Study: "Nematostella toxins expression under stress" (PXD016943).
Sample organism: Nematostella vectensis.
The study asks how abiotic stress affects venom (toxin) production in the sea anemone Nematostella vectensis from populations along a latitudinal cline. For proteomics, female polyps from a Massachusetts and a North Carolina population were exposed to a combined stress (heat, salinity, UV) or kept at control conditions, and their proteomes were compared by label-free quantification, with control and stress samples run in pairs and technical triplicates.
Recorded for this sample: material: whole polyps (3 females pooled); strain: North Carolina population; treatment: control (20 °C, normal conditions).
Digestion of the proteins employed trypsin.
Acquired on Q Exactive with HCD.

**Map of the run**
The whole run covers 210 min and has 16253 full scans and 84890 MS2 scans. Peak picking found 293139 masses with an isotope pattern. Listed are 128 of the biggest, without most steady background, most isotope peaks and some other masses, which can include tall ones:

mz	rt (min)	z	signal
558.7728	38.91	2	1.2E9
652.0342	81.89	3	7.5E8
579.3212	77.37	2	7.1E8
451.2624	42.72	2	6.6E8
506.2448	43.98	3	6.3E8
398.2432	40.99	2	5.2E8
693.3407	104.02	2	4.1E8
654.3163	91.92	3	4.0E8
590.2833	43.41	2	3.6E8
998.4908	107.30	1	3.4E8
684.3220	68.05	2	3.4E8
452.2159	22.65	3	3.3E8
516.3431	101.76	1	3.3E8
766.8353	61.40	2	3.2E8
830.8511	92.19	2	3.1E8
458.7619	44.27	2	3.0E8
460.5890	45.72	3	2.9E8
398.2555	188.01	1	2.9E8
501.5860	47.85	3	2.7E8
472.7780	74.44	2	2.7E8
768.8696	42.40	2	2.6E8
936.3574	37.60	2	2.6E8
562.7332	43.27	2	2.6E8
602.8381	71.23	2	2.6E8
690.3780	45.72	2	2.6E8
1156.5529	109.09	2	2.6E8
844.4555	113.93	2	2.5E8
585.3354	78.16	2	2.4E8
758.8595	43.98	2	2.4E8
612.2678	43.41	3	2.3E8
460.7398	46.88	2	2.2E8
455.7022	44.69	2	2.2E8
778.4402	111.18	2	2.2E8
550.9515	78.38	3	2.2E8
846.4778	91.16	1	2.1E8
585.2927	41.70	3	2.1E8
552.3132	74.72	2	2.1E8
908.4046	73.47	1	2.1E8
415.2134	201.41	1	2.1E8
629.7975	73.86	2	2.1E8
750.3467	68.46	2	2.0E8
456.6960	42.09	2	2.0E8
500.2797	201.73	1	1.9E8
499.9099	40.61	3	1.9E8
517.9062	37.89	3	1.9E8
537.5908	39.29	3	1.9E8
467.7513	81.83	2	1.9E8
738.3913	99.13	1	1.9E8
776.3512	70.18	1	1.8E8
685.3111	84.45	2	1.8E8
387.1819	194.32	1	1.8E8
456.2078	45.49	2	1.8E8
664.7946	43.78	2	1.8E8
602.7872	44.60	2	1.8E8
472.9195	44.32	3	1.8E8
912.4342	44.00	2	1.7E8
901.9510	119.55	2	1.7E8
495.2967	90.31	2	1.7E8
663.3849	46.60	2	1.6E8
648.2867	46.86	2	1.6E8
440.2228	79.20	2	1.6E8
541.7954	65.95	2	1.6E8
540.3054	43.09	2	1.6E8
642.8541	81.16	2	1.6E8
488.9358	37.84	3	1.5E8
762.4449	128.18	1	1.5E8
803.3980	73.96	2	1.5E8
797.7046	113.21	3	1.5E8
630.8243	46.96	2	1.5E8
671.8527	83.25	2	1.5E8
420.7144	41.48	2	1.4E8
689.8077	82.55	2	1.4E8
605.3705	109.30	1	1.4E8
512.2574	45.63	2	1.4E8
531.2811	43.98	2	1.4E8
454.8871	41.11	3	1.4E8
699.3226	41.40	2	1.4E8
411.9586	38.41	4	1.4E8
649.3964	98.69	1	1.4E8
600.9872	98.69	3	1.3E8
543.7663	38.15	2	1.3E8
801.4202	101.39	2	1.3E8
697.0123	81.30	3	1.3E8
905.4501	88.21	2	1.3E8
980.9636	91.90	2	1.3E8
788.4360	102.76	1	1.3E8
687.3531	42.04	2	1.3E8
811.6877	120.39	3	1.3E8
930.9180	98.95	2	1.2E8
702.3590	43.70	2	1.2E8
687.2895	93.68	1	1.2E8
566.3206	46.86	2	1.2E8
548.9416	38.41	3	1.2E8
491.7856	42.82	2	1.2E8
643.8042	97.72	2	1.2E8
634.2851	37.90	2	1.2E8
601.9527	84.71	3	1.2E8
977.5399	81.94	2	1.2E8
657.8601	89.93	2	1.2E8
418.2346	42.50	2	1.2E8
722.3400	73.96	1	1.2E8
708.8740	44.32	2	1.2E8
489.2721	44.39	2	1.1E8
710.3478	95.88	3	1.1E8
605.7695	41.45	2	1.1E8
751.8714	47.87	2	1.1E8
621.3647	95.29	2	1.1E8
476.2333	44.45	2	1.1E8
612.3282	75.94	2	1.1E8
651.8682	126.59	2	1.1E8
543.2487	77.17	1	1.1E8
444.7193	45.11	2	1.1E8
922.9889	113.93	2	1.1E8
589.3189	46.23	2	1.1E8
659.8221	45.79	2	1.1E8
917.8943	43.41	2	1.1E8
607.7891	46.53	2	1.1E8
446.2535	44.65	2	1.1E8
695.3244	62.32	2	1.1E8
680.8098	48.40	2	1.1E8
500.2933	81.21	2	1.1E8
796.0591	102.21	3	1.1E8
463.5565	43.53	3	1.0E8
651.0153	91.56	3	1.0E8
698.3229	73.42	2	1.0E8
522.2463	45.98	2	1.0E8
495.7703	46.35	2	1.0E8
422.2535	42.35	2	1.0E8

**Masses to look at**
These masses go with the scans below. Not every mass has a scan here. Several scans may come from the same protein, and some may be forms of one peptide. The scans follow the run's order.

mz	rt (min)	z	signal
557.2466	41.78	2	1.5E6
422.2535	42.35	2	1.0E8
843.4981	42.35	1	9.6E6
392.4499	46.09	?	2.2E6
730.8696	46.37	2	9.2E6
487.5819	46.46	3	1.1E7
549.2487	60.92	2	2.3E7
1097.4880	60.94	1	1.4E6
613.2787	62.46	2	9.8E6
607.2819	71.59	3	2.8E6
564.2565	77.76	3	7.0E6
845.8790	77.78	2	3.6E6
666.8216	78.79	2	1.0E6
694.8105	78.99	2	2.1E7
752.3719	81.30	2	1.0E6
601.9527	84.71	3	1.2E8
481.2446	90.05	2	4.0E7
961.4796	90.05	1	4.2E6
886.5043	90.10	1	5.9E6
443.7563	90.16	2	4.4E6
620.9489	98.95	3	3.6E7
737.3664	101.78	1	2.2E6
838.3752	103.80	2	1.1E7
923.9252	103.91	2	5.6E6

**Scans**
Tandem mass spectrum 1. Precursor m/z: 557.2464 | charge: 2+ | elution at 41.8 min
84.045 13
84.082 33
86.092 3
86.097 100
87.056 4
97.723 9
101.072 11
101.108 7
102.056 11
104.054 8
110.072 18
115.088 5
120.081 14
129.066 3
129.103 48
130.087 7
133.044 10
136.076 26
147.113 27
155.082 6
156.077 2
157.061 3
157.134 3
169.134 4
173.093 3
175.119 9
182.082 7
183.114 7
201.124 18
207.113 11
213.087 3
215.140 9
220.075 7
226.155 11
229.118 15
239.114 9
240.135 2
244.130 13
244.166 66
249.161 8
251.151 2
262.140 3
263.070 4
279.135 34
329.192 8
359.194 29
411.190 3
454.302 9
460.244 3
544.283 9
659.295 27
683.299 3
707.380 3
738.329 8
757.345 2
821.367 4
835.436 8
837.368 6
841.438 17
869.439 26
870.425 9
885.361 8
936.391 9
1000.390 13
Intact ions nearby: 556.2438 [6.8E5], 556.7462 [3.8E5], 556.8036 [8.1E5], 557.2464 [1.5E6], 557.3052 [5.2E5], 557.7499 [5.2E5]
Ions assigned: y1+ +K at 147.113, y2+ +D at 262.140, y3+ +P at 359.194, y4+ +T at 460.244, y6+ +DY at 738.329, y7+ +M(ox) at 885.361, y8+ +D at 1000.390, b2+ +ID at 229.118, y1-H2O+ at 129.103, y1-NH3+ at 130.087, y2-H2O+ at 244.130, y7-CH4SO+ at 821.367, y8-CH4SO+ at 936.391, a2+ at 201.124, imm. K-NH3 at 84.082, imm. L/I at 86.097, imm. K at 101.108, imm. M at 104.054, imm. Y at 136.076
Peptide: IDM(ox)DYTPDK
Chance of being right: 99%
Protein: Vitellogenin (NEMVEDRAFT_v1g205229, A7S177)

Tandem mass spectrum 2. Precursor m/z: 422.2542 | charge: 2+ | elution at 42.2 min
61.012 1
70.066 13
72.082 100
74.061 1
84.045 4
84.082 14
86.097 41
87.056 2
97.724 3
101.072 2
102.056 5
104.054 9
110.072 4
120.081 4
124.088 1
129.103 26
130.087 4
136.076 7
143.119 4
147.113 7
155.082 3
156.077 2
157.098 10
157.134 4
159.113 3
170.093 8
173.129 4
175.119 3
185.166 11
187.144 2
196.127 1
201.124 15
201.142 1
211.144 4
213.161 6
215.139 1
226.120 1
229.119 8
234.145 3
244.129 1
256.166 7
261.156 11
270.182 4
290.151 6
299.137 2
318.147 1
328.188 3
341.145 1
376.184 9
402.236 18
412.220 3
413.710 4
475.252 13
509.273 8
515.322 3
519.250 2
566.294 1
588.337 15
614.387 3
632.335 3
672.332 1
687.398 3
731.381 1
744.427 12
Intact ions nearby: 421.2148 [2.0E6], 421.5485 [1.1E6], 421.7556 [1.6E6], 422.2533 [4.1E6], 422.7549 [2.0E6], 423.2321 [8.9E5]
Ions assigned: y1+ +K at 147.113, y2+ +N at 261.156, y3+ +D at 376.184, y4+ +V at 475.252, y5+ +L at 588.337, y7+ +GV at 744.427, b2+ +VG at 157.098, b3+ +V at 256.166, y1-NH3+ at 130.087, y2-NH3+ at 244.129, a2+ at 129.103, int(VL-CO) at 185.166, int(VL) at 213.161, int(GVL) at 270.182, int(LVD) at 328.188, imm. V at 72.082, imm. K-NH3 at 84.082, imm. L/I at 86.097, imm. N at 87.056
Peptide: VGVLVDNK
Chance of being right: 99%
Protein: Vitellogenin (NEMVEDRAFT_v1g205229, A7S177)

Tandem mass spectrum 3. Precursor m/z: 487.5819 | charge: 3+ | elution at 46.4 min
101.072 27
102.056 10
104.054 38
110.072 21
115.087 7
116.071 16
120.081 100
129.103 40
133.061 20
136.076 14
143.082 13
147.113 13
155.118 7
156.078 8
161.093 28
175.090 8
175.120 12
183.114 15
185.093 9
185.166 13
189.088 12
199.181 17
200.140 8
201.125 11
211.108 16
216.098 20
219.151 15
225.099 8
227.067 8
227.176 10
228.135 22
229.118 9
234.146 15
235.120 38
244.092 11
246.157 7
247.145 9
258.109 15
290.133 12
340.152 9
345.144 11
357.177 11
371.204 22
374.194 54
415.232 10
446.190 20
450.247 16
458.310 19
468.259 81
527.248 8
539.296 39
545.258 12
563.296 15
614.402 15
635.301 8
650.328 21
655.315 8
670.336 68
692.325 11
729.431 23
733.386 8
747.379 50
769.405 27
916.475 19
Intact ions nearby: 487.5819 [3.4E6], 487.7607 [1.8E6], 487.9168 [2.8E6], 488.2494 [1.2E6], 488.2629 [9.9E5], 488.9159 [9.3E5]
Ions assigned: y1+ +K at 147.113, y2+ +S at 234.146, y3+ +H at 371.204, y4+ +P at 468.259, y5+ +A at 539.296, y6+ +M at 670.336, y7+ +V at 769.405, y8+ +F at 916.475, b2+ +TS at 189.088, b4+ +QE at 446.190, b5+ +V at 545.258, b6+ +F at 692.325, y1-H2O+ at 129.103, y4-H2O+ at 450.247, b5-H2O+ at 527.248, a2+ at 161.093, int(EV-CO) at 201.125, int(EV-H2O) at 211.108, int(SQ) at 216.098, int(VF-CO) at 219.151, int(HS) at 225.099, int(EV) at 229.118, int(PH) at 235.120, int(VF) at 247.145, int(QE) at 258.109, int(SQE) at 345.144, int(QEV) at 357.177, imm. Q at 101.072, imm. E at 102.056, imm. M at 104.054, imm. H at 110.072, imm. F at 120.081
Peptide: TSQEVFVMAPHSK
Chance of being right: 99%
Protein: Vitellogenin (NEMVEDRAFT_v1g205229, A7S177)

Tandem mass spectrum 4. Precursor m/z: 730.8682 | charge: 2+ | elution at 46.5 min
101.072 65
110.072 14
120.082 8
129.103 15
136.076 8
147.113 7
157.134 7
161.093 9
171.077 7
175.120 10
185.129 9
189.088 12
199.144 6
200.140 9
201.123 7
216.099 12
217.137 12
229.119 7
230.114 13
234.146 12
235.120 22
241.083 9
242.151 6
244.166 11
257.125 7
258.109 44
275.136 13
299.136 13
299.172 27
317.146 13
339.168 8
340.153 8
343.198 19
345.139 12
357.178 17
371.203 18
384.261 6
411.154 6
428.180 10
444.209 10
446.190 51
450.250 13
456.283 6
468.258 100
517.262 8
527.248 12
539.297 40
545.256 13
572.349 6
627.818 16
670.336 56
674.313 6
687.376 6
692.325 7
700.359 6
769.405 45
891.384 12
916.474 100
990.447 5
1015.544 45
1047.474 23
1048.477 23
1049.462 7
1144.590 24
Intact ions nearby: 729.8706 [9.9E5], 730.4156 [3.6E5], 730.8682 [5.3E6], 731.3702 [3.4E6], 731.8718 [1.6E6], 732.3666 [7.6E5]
Same neutral mass as scan 3, in a different charge state and at about the same time. Recurring here: that scan's y1+, y2+, y3+, y4+, y5+, y6+, y7+ and y8+.
Ions assigned: y1+ +K at 147.113, y2+ +S at 234.146, y3+ +H at 371.203, y4+ +P at 468.258, y5+ +A at 539.297, y6+ +M at 670.336, y7+ +V at 769.405, y8+ +F at 916.474, y9+ +V at 1015.544, y10+ +E at 1144.590, b2+ +TS at 189.088, b3+ +Q at 317.146, b4+ +E at 446.190, b5+ +V at 545.256, b6+ +F at 692.325, y1-H2O+ at 129.103, y4-H2O+ at 450.250, y11-H2O++ at 627.818, b2-H2O+ at 171.077, b3-H2O+ at 299.136, b4-H2O+ at 428.180, b5-H2O+ at 527.248, b6-H2O+ at 674.313, a2+ at 161.093, a5+ at 517.262, int(EV-CO) at 201.123, int(SQ) at 216.099, int(EV) at 229.119, int(QE-CO) at 230.114, int(PH) at 235.120, int(QE) at 258.109, int(QEV-H2O) at 339.168, int(SQE) at 345.139, int(QEV) at 357.178, int(SQEV) at 444.209, imm. Q at 101.072, imm. H at 110.072, imm. F at 120.082
Peptide: TSQEVFVMAPHSK
Chance of being right: 99%
Protein: Vitellogenin (NEMVEDRAFT_v1g205229, A7S177)

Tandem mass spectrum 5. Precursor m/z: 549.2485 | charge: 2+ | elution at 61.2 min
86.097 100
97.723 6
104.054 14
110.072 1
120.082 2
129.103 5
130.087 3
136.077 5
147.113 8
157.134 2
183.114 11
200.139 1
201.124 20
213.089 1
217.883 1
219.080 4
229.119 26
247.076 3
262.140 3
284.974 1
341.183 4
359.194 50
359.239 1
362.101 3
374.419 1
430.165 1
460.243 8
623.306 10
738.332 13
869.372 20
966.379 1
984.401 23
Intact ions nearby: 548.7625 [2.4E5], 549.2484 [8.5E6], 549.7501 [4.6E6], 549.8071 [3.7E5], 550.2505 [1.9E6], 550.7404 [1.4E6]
Compared with scan 1, this peptide measures about 16.00 Da lighter. Recurring here: that scan's b2+, y1+, y2+, y3+, y4+ and y6+. Moved by the same mass: scan 1's y7+ to 869.372, y8+ to 984.401.
Ions assigned: y1+ +K at 147.113, y2+ +D at 262.140, y3+ +P at 359.194, y4+ +T at 460.243, y5+ +Y at 623.306, y6+ +D at 738.332, y7+ +M at 869.372, y8+ +D at 984.401, b2+ +ID at 229.119, y1-H2O+ at 129.103, y1-NH3+ at 130.087, y3-H2O+ at 341.183, a2+ at 201.124, int(PD) at 213.089, int(DM-CO) at 219.080, int(DM) at 247.076, int(DMD) at 362.101, imm. L/I at 86.097, imm. M at 104.054, imm. Y at 136.077
Peptide: IDMDYTPDK
Chance of being right: 99%
Protein: Vitellogenin (NEMVEDRAFT_v1g205229, A7S177)

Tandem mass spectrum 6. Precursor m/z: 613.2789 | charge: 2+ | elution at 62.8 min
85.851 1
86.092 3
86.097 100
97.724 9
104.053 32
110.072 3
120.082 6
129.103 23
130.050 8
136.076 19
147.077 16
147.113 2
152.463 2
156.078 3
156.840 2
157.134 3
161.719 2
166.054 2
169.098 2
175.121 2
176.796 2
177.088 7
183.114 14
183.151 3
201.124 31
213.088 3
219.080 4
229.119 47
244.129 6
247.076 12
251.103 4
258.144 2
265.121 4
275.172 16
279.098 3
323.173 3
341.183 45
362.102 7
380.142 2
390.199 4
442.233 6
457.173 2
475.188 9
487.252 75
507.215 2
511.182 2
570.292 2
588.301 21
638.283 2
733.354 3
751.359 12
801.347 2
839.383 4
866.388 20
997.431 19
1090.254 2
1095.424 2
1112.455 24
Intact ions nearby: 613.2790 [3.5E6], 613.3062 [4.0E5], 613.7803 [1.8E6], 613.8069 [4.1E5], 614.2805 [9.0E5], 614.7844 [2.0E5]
Relative to scan 5, the neutral mass is about 128.06 Da heavier. The peaks in common include that scan's b2+. Moved by the same mass: scan 5's y1+ to 275.172 (y2+ here), y2+ to 390.199 (y3+ here), y3+ to 487.252 (y4+ here), y4+ to 588.301 (y5+ here), y5+ to 751.359 (y6+ here).
Ions assigned: y1+ +Q at 147.077, y2+ +K at 275.172, y3+ +D at 390.199, y4+ +P at 487.252, y5+ +T at 588.301, y6+ +Y at 751.359, y7+ +D at 866.388, y8+ +M at 997.431, y9+ +D at 1112.455, b2+ +ID at 229.119, b4+ +MD at 475.188, y1-NH3+ at 130.050, y2-NH3+ at 258.144, y5-H2O+ at 570.292, y6-H2O+ at 733.354, y9-NH3+ at 1095.424, b4-H2O+ at 457.173, a2+ at 201.124, int(PD) at 213.088, int(DM-CO) at 219.080, int(DK) at 244.129, int(DM) at 247.076, int(DY-CO) at 251.103, int(YT) at 265.121, int(DY) at 279.098, int(PDK) at 341.183, int(DMD) at 362.102, int(TPDK) at 442.233, imm. L/I at 86.097, imm. M at 104.053, imm. Y at 136.076
Peptide: IDMDYTPDKQ
Chance of being right: 99%
Protein: Vitellogenin (NEMVEDRAFT_v1g205229, A7S177)

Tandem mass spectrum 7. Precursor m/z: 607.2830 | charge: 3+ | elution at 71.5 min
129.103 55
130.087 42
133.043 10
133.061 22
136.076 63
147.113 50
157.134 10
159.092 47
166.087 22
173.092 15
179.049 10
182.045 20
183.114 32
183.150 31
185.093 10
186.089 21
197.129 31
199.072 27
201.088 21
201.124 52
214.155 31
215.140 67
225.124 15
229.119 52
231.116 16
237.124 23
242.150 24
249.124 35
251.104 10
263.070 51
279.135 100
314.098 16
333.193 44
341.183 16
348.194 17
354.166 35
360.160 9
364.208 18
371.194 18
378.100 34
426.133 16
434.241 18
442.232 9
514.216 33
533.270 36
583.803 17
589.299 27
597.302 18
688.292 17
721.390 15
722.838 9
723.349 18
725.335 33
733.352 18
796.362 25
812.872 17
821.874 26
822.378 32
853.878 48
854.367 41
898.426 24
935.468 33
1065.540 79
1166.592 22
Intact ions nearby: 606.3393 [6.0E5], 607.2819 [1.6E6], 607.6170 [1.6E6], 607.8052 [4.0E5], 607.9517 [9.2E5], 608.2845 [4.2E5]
Compared with scan 1, the neutral mass is about 706.35 Da heavier. Recurring here: that scan's b2+ and y1+. Moved by the same mass: scan 1's y3+ to 1065.540 (y8+ here), y4+ to 1166.592 (y9+ here).
Ions assigned: y1+ +K at 147.113, y2+ +W at 333.193, y3+ +T at 434.241, y4+ +Y at 597.302, y8+ at 1065.540, y8++ at 533.270, y9+ +T at 1166.592, y9++ at 583.803, y11++ +DY at 722.838, y12++ +M(ox) at 796.362, y13++ +D at 853.878, b2+ +ID at 229.119, y1-H2O+ at 129.103, y1-NH3+ at 130.087, y13-CH4SO++ at 821.874, a2+ at 201.124, int(PDK) at 341.183, int(DM(ox)D) at 378.100, int(M(ox)DY) at 426.133, int(TPDK) at 442.232, int(PDKQYT) at 733.352, imm. Y at 136.076, imm. W at 159.092, y13-CH4SO++ 13C at 822.378
Peptide: IDM(ox)DYTPDKQYTWK
Chance of being right: 99%
Protein: Vitellogenin (NEMVEDRAFT_v1g205229, A7S177)

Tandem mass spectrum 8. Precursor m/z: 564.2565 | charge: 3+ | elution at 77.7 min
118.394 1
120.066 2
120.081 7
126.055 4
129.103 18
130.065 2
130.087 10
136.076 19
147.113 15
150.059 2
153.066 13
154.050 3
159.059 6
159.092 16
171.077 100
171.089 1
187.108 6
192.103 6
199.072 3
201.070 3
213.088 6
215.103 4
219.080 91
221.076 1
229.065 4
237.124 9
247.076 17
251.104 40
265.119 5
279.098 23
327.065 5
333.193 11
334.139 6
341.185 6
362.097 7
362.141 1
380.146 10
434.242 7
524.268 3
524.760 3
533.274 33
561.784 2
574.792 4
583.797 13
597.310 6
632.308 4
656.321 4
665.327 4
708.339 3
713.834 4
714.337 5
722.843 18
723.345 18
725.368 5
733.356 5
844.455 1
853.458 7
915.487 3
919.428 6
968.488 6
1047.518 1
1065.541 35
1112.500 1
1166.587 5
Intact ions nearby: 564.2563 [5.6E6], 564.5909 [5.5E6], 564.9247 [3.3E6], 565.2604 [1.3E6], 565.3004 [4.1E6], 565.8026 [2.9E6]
Compared with scan 7, this peptide measures about 129.08 Da lighter. The peaks in common include scan 7's y2+, y3+, y4+, y8+, y8++, y9+, y9++ and y11++.
Ions assigned: y1+ +K at 147.113, y2+ +W at 333.193, y3+ +T at 434.242, y4+ +Y at 597.310, y5+ +Q at 725.368, y6+ +K at 853.458, y7+ +D at 968.488, y8+ +P at 1065.541, y8++ at 533.274, y9+ +T at 1166.587, y9++ at 583.797, y10++ +Y at 665.327, y11++ +D at 722.843, b2+ +DM at 247.076, y1-H2O+ at 129.103, y1-NH3+ at 130.087, y5-NH3+ at 708.339, y8-H2O++ at 524.268, y8-NH3++ at 524.760, y9-H2O++ at 574.792, y10-H2O++ at 656.321, y11-H2O++ at 713.834, y11-NH3++ at 714.337, b2-H2O+ at 229.065, a2+ at 219.080, int(PD) at 213.088, int(YT-CO) at 237.124, int(DY-CO) at 251.104, int(YT) at 265.119, int(DY) at 279.098, int(PDK) at 341.185, int(DYT) at 380.146, int(PDKQY) at 632.308, int(PDKQYT) at 733.356, imm. Y at 136.076, imm. W at 159.092, y11++ 13C at 723.345
Peptide: DMDYTPDKQYTWK
Chance of being right: 99%
Protein: Vitellogenin (NEMVEDRAFT_v1g205229, A7S177)

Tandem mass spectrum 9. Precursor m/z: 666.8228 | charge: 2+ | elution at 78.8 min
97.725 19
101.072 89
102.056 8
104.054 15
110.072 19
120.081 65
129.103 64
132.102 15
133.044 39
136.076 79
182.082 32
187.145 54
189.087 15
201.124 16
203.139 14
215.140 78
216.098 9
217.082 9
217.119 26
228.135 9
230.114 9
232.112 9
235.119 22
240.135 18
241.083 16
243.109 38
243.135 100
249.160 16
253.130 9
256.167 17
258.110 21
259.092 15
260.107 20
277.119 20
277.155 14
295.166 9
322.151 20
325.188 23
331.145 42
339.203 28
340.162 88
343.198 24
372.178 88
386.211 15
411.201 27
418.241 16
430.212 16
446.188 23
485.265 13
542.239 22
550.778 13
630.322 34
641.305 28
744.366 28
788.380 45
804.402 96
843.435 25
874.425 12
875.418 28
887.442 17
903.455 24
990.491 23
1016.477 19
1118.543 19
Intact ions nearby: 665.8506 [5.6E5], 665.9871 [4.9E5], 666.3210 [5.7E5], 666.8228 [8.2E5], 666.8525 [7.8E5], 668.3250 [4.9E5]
Compared with scan 4, this peptide measures about 128.09 Da lighter. Recurring here: scan 4's b2+ and b4+. Moved by the same mass: scan 4's y3+ to 243.109 (y2+ here), y4+ to 340.162 (y3+ here), y5+ to 411.201 (y4+ here), y6+ to 542.239 (y5+ here), y7+ to 641.305 (y6+ here).
Ions assigned: y2+ +HS at 243.109, y3+ +P at 340.162, y4+ +A at 411.201, y5+ +M at 542.239, y6+ +V at 641.305, y7+ +F at 788.380, y8+ +V at 887.442, y9+ +E at 1016.477, b2+ +TS at 189.087, b4+ +QE at 446.188, y3-H2O+ at 322.151, imm. Q at 101.072, imm. E at 102.056, imm. M at 104.054, imm. H at 110.072, imm. F at 120.081
Peptide: TSQEVFVMAPHS
Chance of being right: 99%
Protein: Vitellogenin (NEMVEDRAFT_v1g205229, A7S177)

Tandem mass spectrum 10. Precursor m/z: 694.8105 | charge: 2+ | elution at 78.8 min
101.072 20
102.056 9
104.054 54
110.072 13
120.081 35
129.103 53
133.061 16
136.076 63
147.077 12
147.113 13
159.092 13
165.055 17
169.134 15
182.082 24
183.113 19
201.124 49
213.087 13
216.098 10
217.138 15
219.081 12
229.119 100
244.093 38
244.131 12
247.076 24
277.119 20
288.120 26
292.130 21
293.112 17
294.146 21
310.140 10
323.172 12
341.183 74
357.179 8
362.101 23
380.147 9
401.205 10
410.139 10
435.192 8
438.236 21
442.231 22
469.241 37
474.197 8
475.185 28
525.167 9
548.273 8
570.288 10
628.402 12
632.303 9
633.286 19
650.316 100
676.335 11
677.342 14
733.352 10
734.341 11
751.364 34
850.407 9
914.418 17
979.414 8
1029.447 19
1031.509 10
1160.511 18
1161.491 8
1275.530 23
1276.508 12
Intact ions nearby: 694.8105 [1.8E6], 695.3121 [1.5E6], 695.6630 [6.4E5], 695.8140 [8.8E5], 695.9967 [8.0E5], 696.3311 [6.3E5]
Compared with scan 6, this peptide measures about 163.06 Da heavier. Recurring here: scan 6's b2+ and b4+. Shifted by that mass: scan 6's y1+ to 310.140 (y2+ here), y2+ to 438.236 (y3+ here), y4+ to 650.316 (y5+ here), y5+ to 751.364 (y6+ here), y6+ to 914.418 (y7+ here).
Ions assigned: y1+ +Y at 182.082, y2+ +Q at 310.140, y3+ +K at 438.236, y5+ +PD at 650.316, y6+ +T at 751.364, y7+ +Y at 914.418, y8+ +D at 1029.447, y10+ +DM at 1275.530, b2+ +ID at 229.119, b4+ +MD at 475.185, y2-H2O+ at 292.130, y2-NH3+ at 293.112, y5-H2O+ at 632.303, y5-NH3+ at 633.286, y6-H2O+ at 733.352, y6-NH3+ at 734.341, a2+ at 201.124, int(PD) at 213.087, int(DM-CO) at 219.081, int(DK) at 244.131, int(DM) at 247.076, int(PDK) at 341.183, int(DMD) at 362.101, int(DYT) at 380.147, int(MDY) at 410.139, int(TPDK) at 442.231, int(PDKQ) at 469.241, int(DMDY) at 525.167, imm. Q at 101.072, imm. M at 104.054, imm. Y at 136.076
Peptide: IDMDYTPDKQY
Chance of being right: 99%
Protein: Vitellogenin (NEMVEDRAFT_v1g205229, A7S177)

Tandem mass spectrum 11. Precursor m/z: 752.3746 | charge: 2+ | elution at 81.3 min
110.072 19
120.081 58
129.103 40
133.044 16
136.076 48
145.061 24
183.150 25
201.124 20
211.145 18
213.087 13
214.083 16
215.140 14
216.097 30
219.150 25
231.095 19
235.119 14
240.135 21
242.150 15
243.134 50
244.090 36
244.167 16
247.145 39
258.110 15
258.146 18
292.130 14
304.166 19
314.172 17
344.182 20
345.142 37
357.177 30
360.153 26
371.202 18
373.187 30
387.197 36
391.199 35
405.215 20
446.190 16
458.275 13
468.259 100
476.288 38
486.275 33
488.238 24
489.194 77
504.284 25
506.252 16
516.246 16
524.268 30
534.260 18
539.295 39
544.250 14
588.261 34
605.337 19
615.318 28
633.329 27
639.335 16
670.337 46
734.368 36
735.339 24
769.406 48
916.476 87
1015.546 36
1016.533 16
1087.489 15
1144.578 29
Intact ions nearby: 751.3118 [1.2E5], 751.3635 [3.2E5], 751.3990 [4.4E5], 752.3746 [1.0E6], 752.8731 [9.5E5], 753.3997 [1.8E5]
Relative to scan 3, this peptide measures about 43.01 Da heavier. Recurring here: that scan's y3+, y4+, y5+, y6+, y7+ and y8+. Moved by the same mass: that scan's b4+ to 489.194, b5+ to 588.261, b6+ to 735.339.
Ions assigned: y3+ +HSK at 371.202, y4+ +P at 468.259, y5+ +A at 539.295, y6+ +M at 670.337, y7+ +V at 769.406, y8+ +F at 916.476, y9+ +V at 1015.546, y10+ +E at 1144.578, b1+ +(carb)-T at 145.061, b3+ +SQ at 360.153, b4+ +E at 489.194, b5+ +V at 588.261, b6+ +F at 735.339, y1-H2O+ at 129.103, b2-H2O+ at 214.083, int(SQE) at 345.142, int(QEV) at 357.177, imm. H at 110.072, imm. F at 120.081
Peptide: (carb)-TSQEVFVMAPHSK
Chance of being right: 85%
Protein: Vitellogenin (NEMVEDRAFT_v1g205229, A7S177)

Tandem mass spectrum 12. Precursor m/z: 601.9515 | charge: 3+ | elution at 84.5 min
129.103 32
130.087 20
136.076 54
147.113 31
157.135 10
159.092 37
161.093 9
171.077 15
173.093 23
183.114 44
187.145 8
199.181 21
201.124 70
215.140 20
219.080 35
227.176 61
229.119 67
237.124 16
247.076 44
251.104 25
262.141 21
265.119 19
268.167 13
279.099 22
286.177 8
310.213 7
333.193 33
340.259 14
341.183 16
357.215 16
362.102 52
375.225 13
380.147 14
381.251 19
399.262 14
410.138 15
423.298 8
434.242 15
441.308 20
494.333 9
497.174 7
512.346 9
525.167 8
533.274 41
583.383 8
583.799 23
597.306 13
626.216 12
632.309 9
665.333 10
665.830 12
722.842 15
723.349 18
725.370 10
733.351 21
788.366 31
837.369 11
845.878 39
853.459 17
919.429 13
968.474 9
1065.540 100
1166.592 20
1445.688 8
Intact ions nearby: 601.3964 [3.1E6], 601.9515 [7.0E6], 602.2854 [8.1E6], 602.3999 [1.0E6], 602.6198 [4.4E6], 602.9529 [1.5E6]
Relative to scan 7, the neutral mass is about 15.99 Da lighter. Shared peaks include that scan's y2+, y3+, y4+, y8+, y8++, y9+, y9++ and y11++. Shifted by that mass, divided by the ion's charge: scan 7's y12++ to 788.366, y13++ to 845.878.
Ions assigned: y1+ +K at 147.113, y2+ +W at 333.193, y3+ +T at 434.242, y4+ +Y at 597.306, y5+ +Q at 725.370, y6+ +K at 853.459, y8+ +PD at 1065.540, y8++ at 533.274, y9+ +T at 1166.592, y9++ at 583.799, y10++ +Y at 665.333, y11++ +D at 722.842, y12++ +M at 788.366, y13++ +D at 845.878, b2+ +ID at 229.119, y1-H2O+ at 129.103, y1-NH3+ at 130.087, y13-NH3++ at 837.369, a2+ at 201.124, int(DM-CO) at 219.080, int(YT-CO) at 237.124, int(DM) at 247.076, int(DY-CO) at 251.104, int(YT) at 265.119, int(DY) at 279.099, int(PDK) at 341.183, int(DMD) at 362.102, int(DYT) at 380.147, int(MDY) at 410.138, int(DMDY) at 525.167, int(PDKQY) at 632.309, int(PDKQYT) at 733.351, imm. Y at 136.076, imm. W at 159.092, y10++ 13C at 665.830, y11++ 13C at 723.349
Peptide: IDMDYTPDKQYTWK
Chance of being right: 99%
Protein: Vitellogenin (NEMVEDRAFT_v1g205229, A7S177)

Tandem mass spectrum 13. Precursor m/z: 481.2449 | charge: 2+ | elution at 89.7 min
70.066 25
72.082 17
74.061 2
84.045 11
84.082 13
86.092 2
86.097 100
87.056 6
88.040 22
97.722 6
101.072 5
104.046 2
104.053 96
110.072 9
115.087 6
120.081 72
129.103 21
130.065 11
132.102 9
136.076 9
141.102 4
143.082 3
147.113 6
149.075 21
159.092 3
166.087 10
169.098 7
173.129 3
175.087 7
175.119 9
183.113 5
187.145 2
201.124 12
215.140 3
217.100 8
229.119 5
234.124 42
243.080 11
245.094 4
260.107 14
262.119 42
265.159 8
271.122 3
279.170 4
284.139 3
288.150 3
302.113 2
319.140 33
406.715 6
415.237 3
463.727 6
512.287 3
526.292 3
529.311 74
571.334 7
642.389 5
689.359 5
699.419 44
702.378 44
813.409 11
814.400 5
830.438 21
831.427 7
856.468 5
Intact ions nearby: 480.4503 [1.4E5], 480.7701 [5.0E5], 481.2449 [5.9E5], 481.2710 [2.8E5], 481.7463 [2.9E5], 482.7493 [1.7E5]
Ions assigned: y1+ +L at 132.102, y3+ +PW at 415.237, y4+ +R at 571.334, y5+ +M at 702.378, y6+ +Q at 830.438, b2+ +MQ at 260.107, y6-NH3+ at 813.409, b2-NH3+ at 243.080, imm. P at 70.066, imm. Q-NH3 at 84.045, imm. L/I at 86.097, imm. Q at 101.072, imm. M at 104.053, imm. W at 159.092
Peptide: MQMRPWL
Chance of being right: 98%
Protein: Vitellogenin (NEMVEDRAFT_v1g205229, A7S177)

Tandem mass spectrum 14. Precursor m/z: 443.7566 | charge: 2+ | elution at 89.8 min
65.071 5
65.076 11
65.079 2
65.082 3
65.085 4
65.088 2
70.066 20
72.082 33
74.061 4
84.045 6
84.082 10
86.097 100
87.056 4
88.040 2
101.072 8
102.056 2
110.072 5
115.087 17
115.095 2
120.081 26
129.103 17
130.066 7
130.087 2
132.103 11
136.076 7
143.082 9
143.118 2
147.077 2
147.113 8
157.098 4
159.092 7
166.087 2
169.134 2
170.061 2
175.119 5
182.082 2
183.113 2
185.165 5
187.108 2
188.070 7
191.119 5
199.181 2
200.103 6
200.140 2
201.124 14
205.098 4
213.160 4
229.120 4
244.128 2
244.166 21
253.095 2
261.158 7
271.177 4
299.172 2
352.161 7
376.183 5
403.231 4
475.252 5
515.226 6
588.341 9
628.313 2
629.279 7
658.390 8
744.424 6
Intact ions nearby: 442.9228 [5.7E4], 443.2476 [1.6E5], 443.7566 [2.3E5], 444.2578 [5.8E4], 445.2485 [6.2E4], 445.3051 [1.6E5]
Against scan 2, this peptide measures about 43.00 Da heavier. Shared peaks include that scan's y1+, y2+, y3+, y4+, y5+ and y7+. Moved by the same mass: scan 2's b2+ to 200.103, b3+ to 299.172.
Ions assigned: y1+ +K at 147.113, y2+ +N at 261.158, y3+ +D at 376.183, y4+ +V at 475.252, y5+ +L at 588.341, y7+ +GV at 744.424, b1+ +(carb)-V at 143.082, b2+ +G at 200.103, b3+ +V at 299.172, y1-H2O+ at 129.103, y1-NH3+ at 130.087, y2-NH3+ at 244.128, a1+ at 115.087, a3+ at 271.177, int(GV) at 157.098, int(VL-CO) at 185.165, int(VL) at 213.160, imm. V at 72.082, imm. K-NH3 at 84.082, imm. L/I at 86.097, imm. N at 87.056, imm. D at 88.040
Peptide: (carb)-VGVLVDNK
Chance of being right: 90%
Protein: Vitellogenin (NEMVEDRAFT_v1g205229, A7S177)

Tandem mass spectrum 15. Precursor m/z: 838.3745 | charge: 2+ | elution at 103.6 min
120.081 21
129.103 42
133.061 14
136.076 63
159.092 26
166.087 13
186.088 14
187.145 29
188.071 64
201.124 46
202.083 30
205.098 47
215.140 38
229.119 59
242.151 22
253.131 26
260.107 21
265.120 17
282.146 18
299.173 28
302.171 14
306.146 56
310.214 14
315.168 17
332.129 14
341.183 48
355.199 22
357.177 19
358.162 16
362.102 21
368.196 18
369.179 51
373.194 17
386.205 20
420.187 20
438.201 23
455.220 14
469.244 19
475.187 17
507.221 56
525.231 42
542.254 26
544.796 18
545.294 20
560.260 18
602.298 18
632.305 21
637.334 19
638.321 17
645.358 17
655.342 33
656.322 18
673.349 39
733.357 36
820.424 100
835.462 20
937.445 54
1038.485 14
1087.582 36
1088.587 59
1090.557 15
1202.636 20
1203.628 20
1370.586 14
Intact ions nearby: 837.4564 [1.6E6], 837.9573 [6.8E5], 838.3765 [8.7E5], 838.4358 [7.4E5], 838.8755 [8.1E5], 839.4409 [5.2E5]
Against scan 12, the neutral mass is about 128.10 Da lighter. The peaks in common include scan 12's b2+. Moved by the same mass: scan 12's y2+ to 205.098 (y1+ here), y3+ to 306.146 (y2+ here), y8+ to 937.445 (y7+ here), y9+ to 1038.485 (y8+ here).
Ions assigned: y1+ +W at 205.098, y2+ +T at 306.146, y7+ at 937.445, y8+ +T at 1038.485, b2+ +ID at 229.119, b4+ +MD at 475.187, b11+ at 1370.586, a2+ at 201.124, int(PDK) at 341.183, int(DMD) at 362.102, int(PDKQ) at 469.244, int(PDKQY) at 632.305, int(PDKQYT) at 733.357, imm. Y at 136.076, imm. W at 159.092
Peptide: IDMDYTPDKQYTW
Chance of being right: 99%
Protein: Vitellogenin (NEMVEDRAFT_v1g205229, A7S177)

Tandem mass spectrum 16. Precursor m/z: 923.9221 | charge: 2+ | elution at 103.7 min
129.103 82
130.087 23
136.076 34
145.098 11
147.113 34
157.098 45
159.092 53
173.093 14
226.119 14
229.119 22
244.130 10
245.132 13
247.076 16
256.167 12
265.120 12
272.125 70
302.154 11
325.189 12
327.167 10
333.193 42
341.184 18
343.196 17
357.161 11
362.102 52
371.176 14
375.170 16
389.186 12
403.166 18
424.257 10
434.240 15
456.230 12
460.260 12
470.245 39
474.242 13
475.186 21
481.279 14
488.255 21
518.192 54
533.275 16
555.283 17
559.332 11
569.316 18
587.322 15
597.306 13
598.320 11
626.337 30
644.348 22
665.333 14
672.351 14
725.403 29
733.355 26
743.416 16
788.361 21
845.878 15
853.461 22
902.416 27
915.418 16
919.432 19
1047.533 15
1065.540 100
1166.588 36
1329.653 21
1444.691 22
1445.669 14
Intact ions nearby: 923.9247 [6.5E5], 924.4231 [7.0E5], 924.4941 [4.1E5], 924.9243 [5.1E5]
Compared with scan 12, the neutral mass is about 43.00 Da heavier. The peaks in common include that scan's y4+, y6+, y8+, y8++, y9+, y10++, y12++ and y13++.
Ions assigned: y1+ +K at 147.113, y2+ +W at 333.193, y3+ +T at 434.240, y4+ +Y at 597.306, y6+ +KQ at 853.461, y8+ +PD at 1065.540, y8++ at 533.275, y9+ +T at 1166.588, y10+ +Y at 1329.653, y10++ at 665.333, y11+ +D at 1444.691, y12++ +M at 788.361, y13++ +D at 845.878, b1+ +(carb)-I at 157.098, b2+ +D at 272.125, b3+ +M at 403.166, b4+ +D at 518.192, y1-NH3+ at 130.087, y8-H2O+ at 1047.533, a1+ at 129.103, a2+ at 244.130, a3+ at 375.170, precursor-NH3++ at 915.418, int(DM) at 247.076, int(YT) at 265.120, int(PDK) at 341.184, int(DMD) at 362.102, int(PDKQYT) at 733.355, imm. Y at 136.076, imm. W at 159.092
Peptide: (carb)-IDMDYTPDKQYTWK
Chance of being right: 90%
Protein: Vitellogenin (NEMVEDRAFT_v1g205229, A7S177)

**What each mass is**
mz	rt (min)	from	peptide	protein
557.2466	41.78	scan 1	IDM(ox)DYTPDK	Vitellogenin (A7S177)
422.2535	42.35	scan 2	VGVLVDNK	Vitellogenin (A7S177)
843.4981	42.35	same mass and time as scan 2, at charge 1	VGVLVDNK	Vitellogenin (A7S177)
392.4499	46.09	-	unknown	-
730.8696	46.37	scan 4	TSQEVFVMAPHSK	Vitellogenin (A7S177)
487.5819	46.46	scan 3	TSQEVFVMAPHSK	Vitellogenin (A7S177)
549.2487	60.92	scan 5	IDMDYTPDK	Vitellogenin (A7S177)
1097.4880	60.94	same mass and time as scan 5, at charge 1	IDMDYTPDK	Vitellogenin (A7S177)
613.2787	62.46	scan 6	IDMDYTPDKQ	Vitellogenin (A7S177)
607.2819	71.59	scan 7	IDM(ox)DYTPDKQYTWK	Vitellogenin (A7S177)
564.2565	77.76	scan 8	DMDYTPDKQYTWK	Vitellogenin (A7S177)
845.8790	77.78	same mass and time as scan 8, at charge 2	DMDYTPDKQYTWK	Vitellogenin (A7S177)
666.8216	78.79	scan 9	TSQEVFVMAPHS	Vitellogenin (A7S177)
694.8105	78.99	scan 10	IDMDYTPDKQY	Vitellogenin (A7S177)
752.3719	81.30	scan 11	(carb)-TSQEVFVMAPHSK	Vitellogenin (A7S177)
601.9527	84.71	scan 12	IDMDYTPDKQYTWK	Vitellogenin (A7S177)
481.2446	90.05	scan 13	MQMRPWL	Vitellogenin (A7S177)
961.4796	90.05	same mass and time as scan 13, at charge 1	MQMRPWL	Vitellogenin (A7S177)
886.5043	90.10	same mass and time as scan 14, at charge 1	(carb)-VGVLVDNK	Vitellogenin (A7S177)
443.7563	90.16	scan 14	(carb)-VGVLVDNK	Vitellogenin (A7S177)
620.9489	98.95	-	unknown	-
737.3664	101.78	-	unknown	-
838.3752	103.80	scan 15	IDMDYTPDKQYTW	Vitellogenin (A7S177)
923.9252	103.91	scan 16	(carb)-IDMDYTPDKQYTWK	Vitellogenin (A7S177)

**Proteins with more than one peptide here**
- Scans 1, 2, 3, 4, 5, 6, 7, 8, 9, 10, 11, 12, 13, 14, 15 and 16: 10 peptides of Vitellogenin (NEMVEDRAFT_v1g205229, A7S177). These scans cover residues 979-993, 995-1008 and 1014-1026 of its 1488 residues.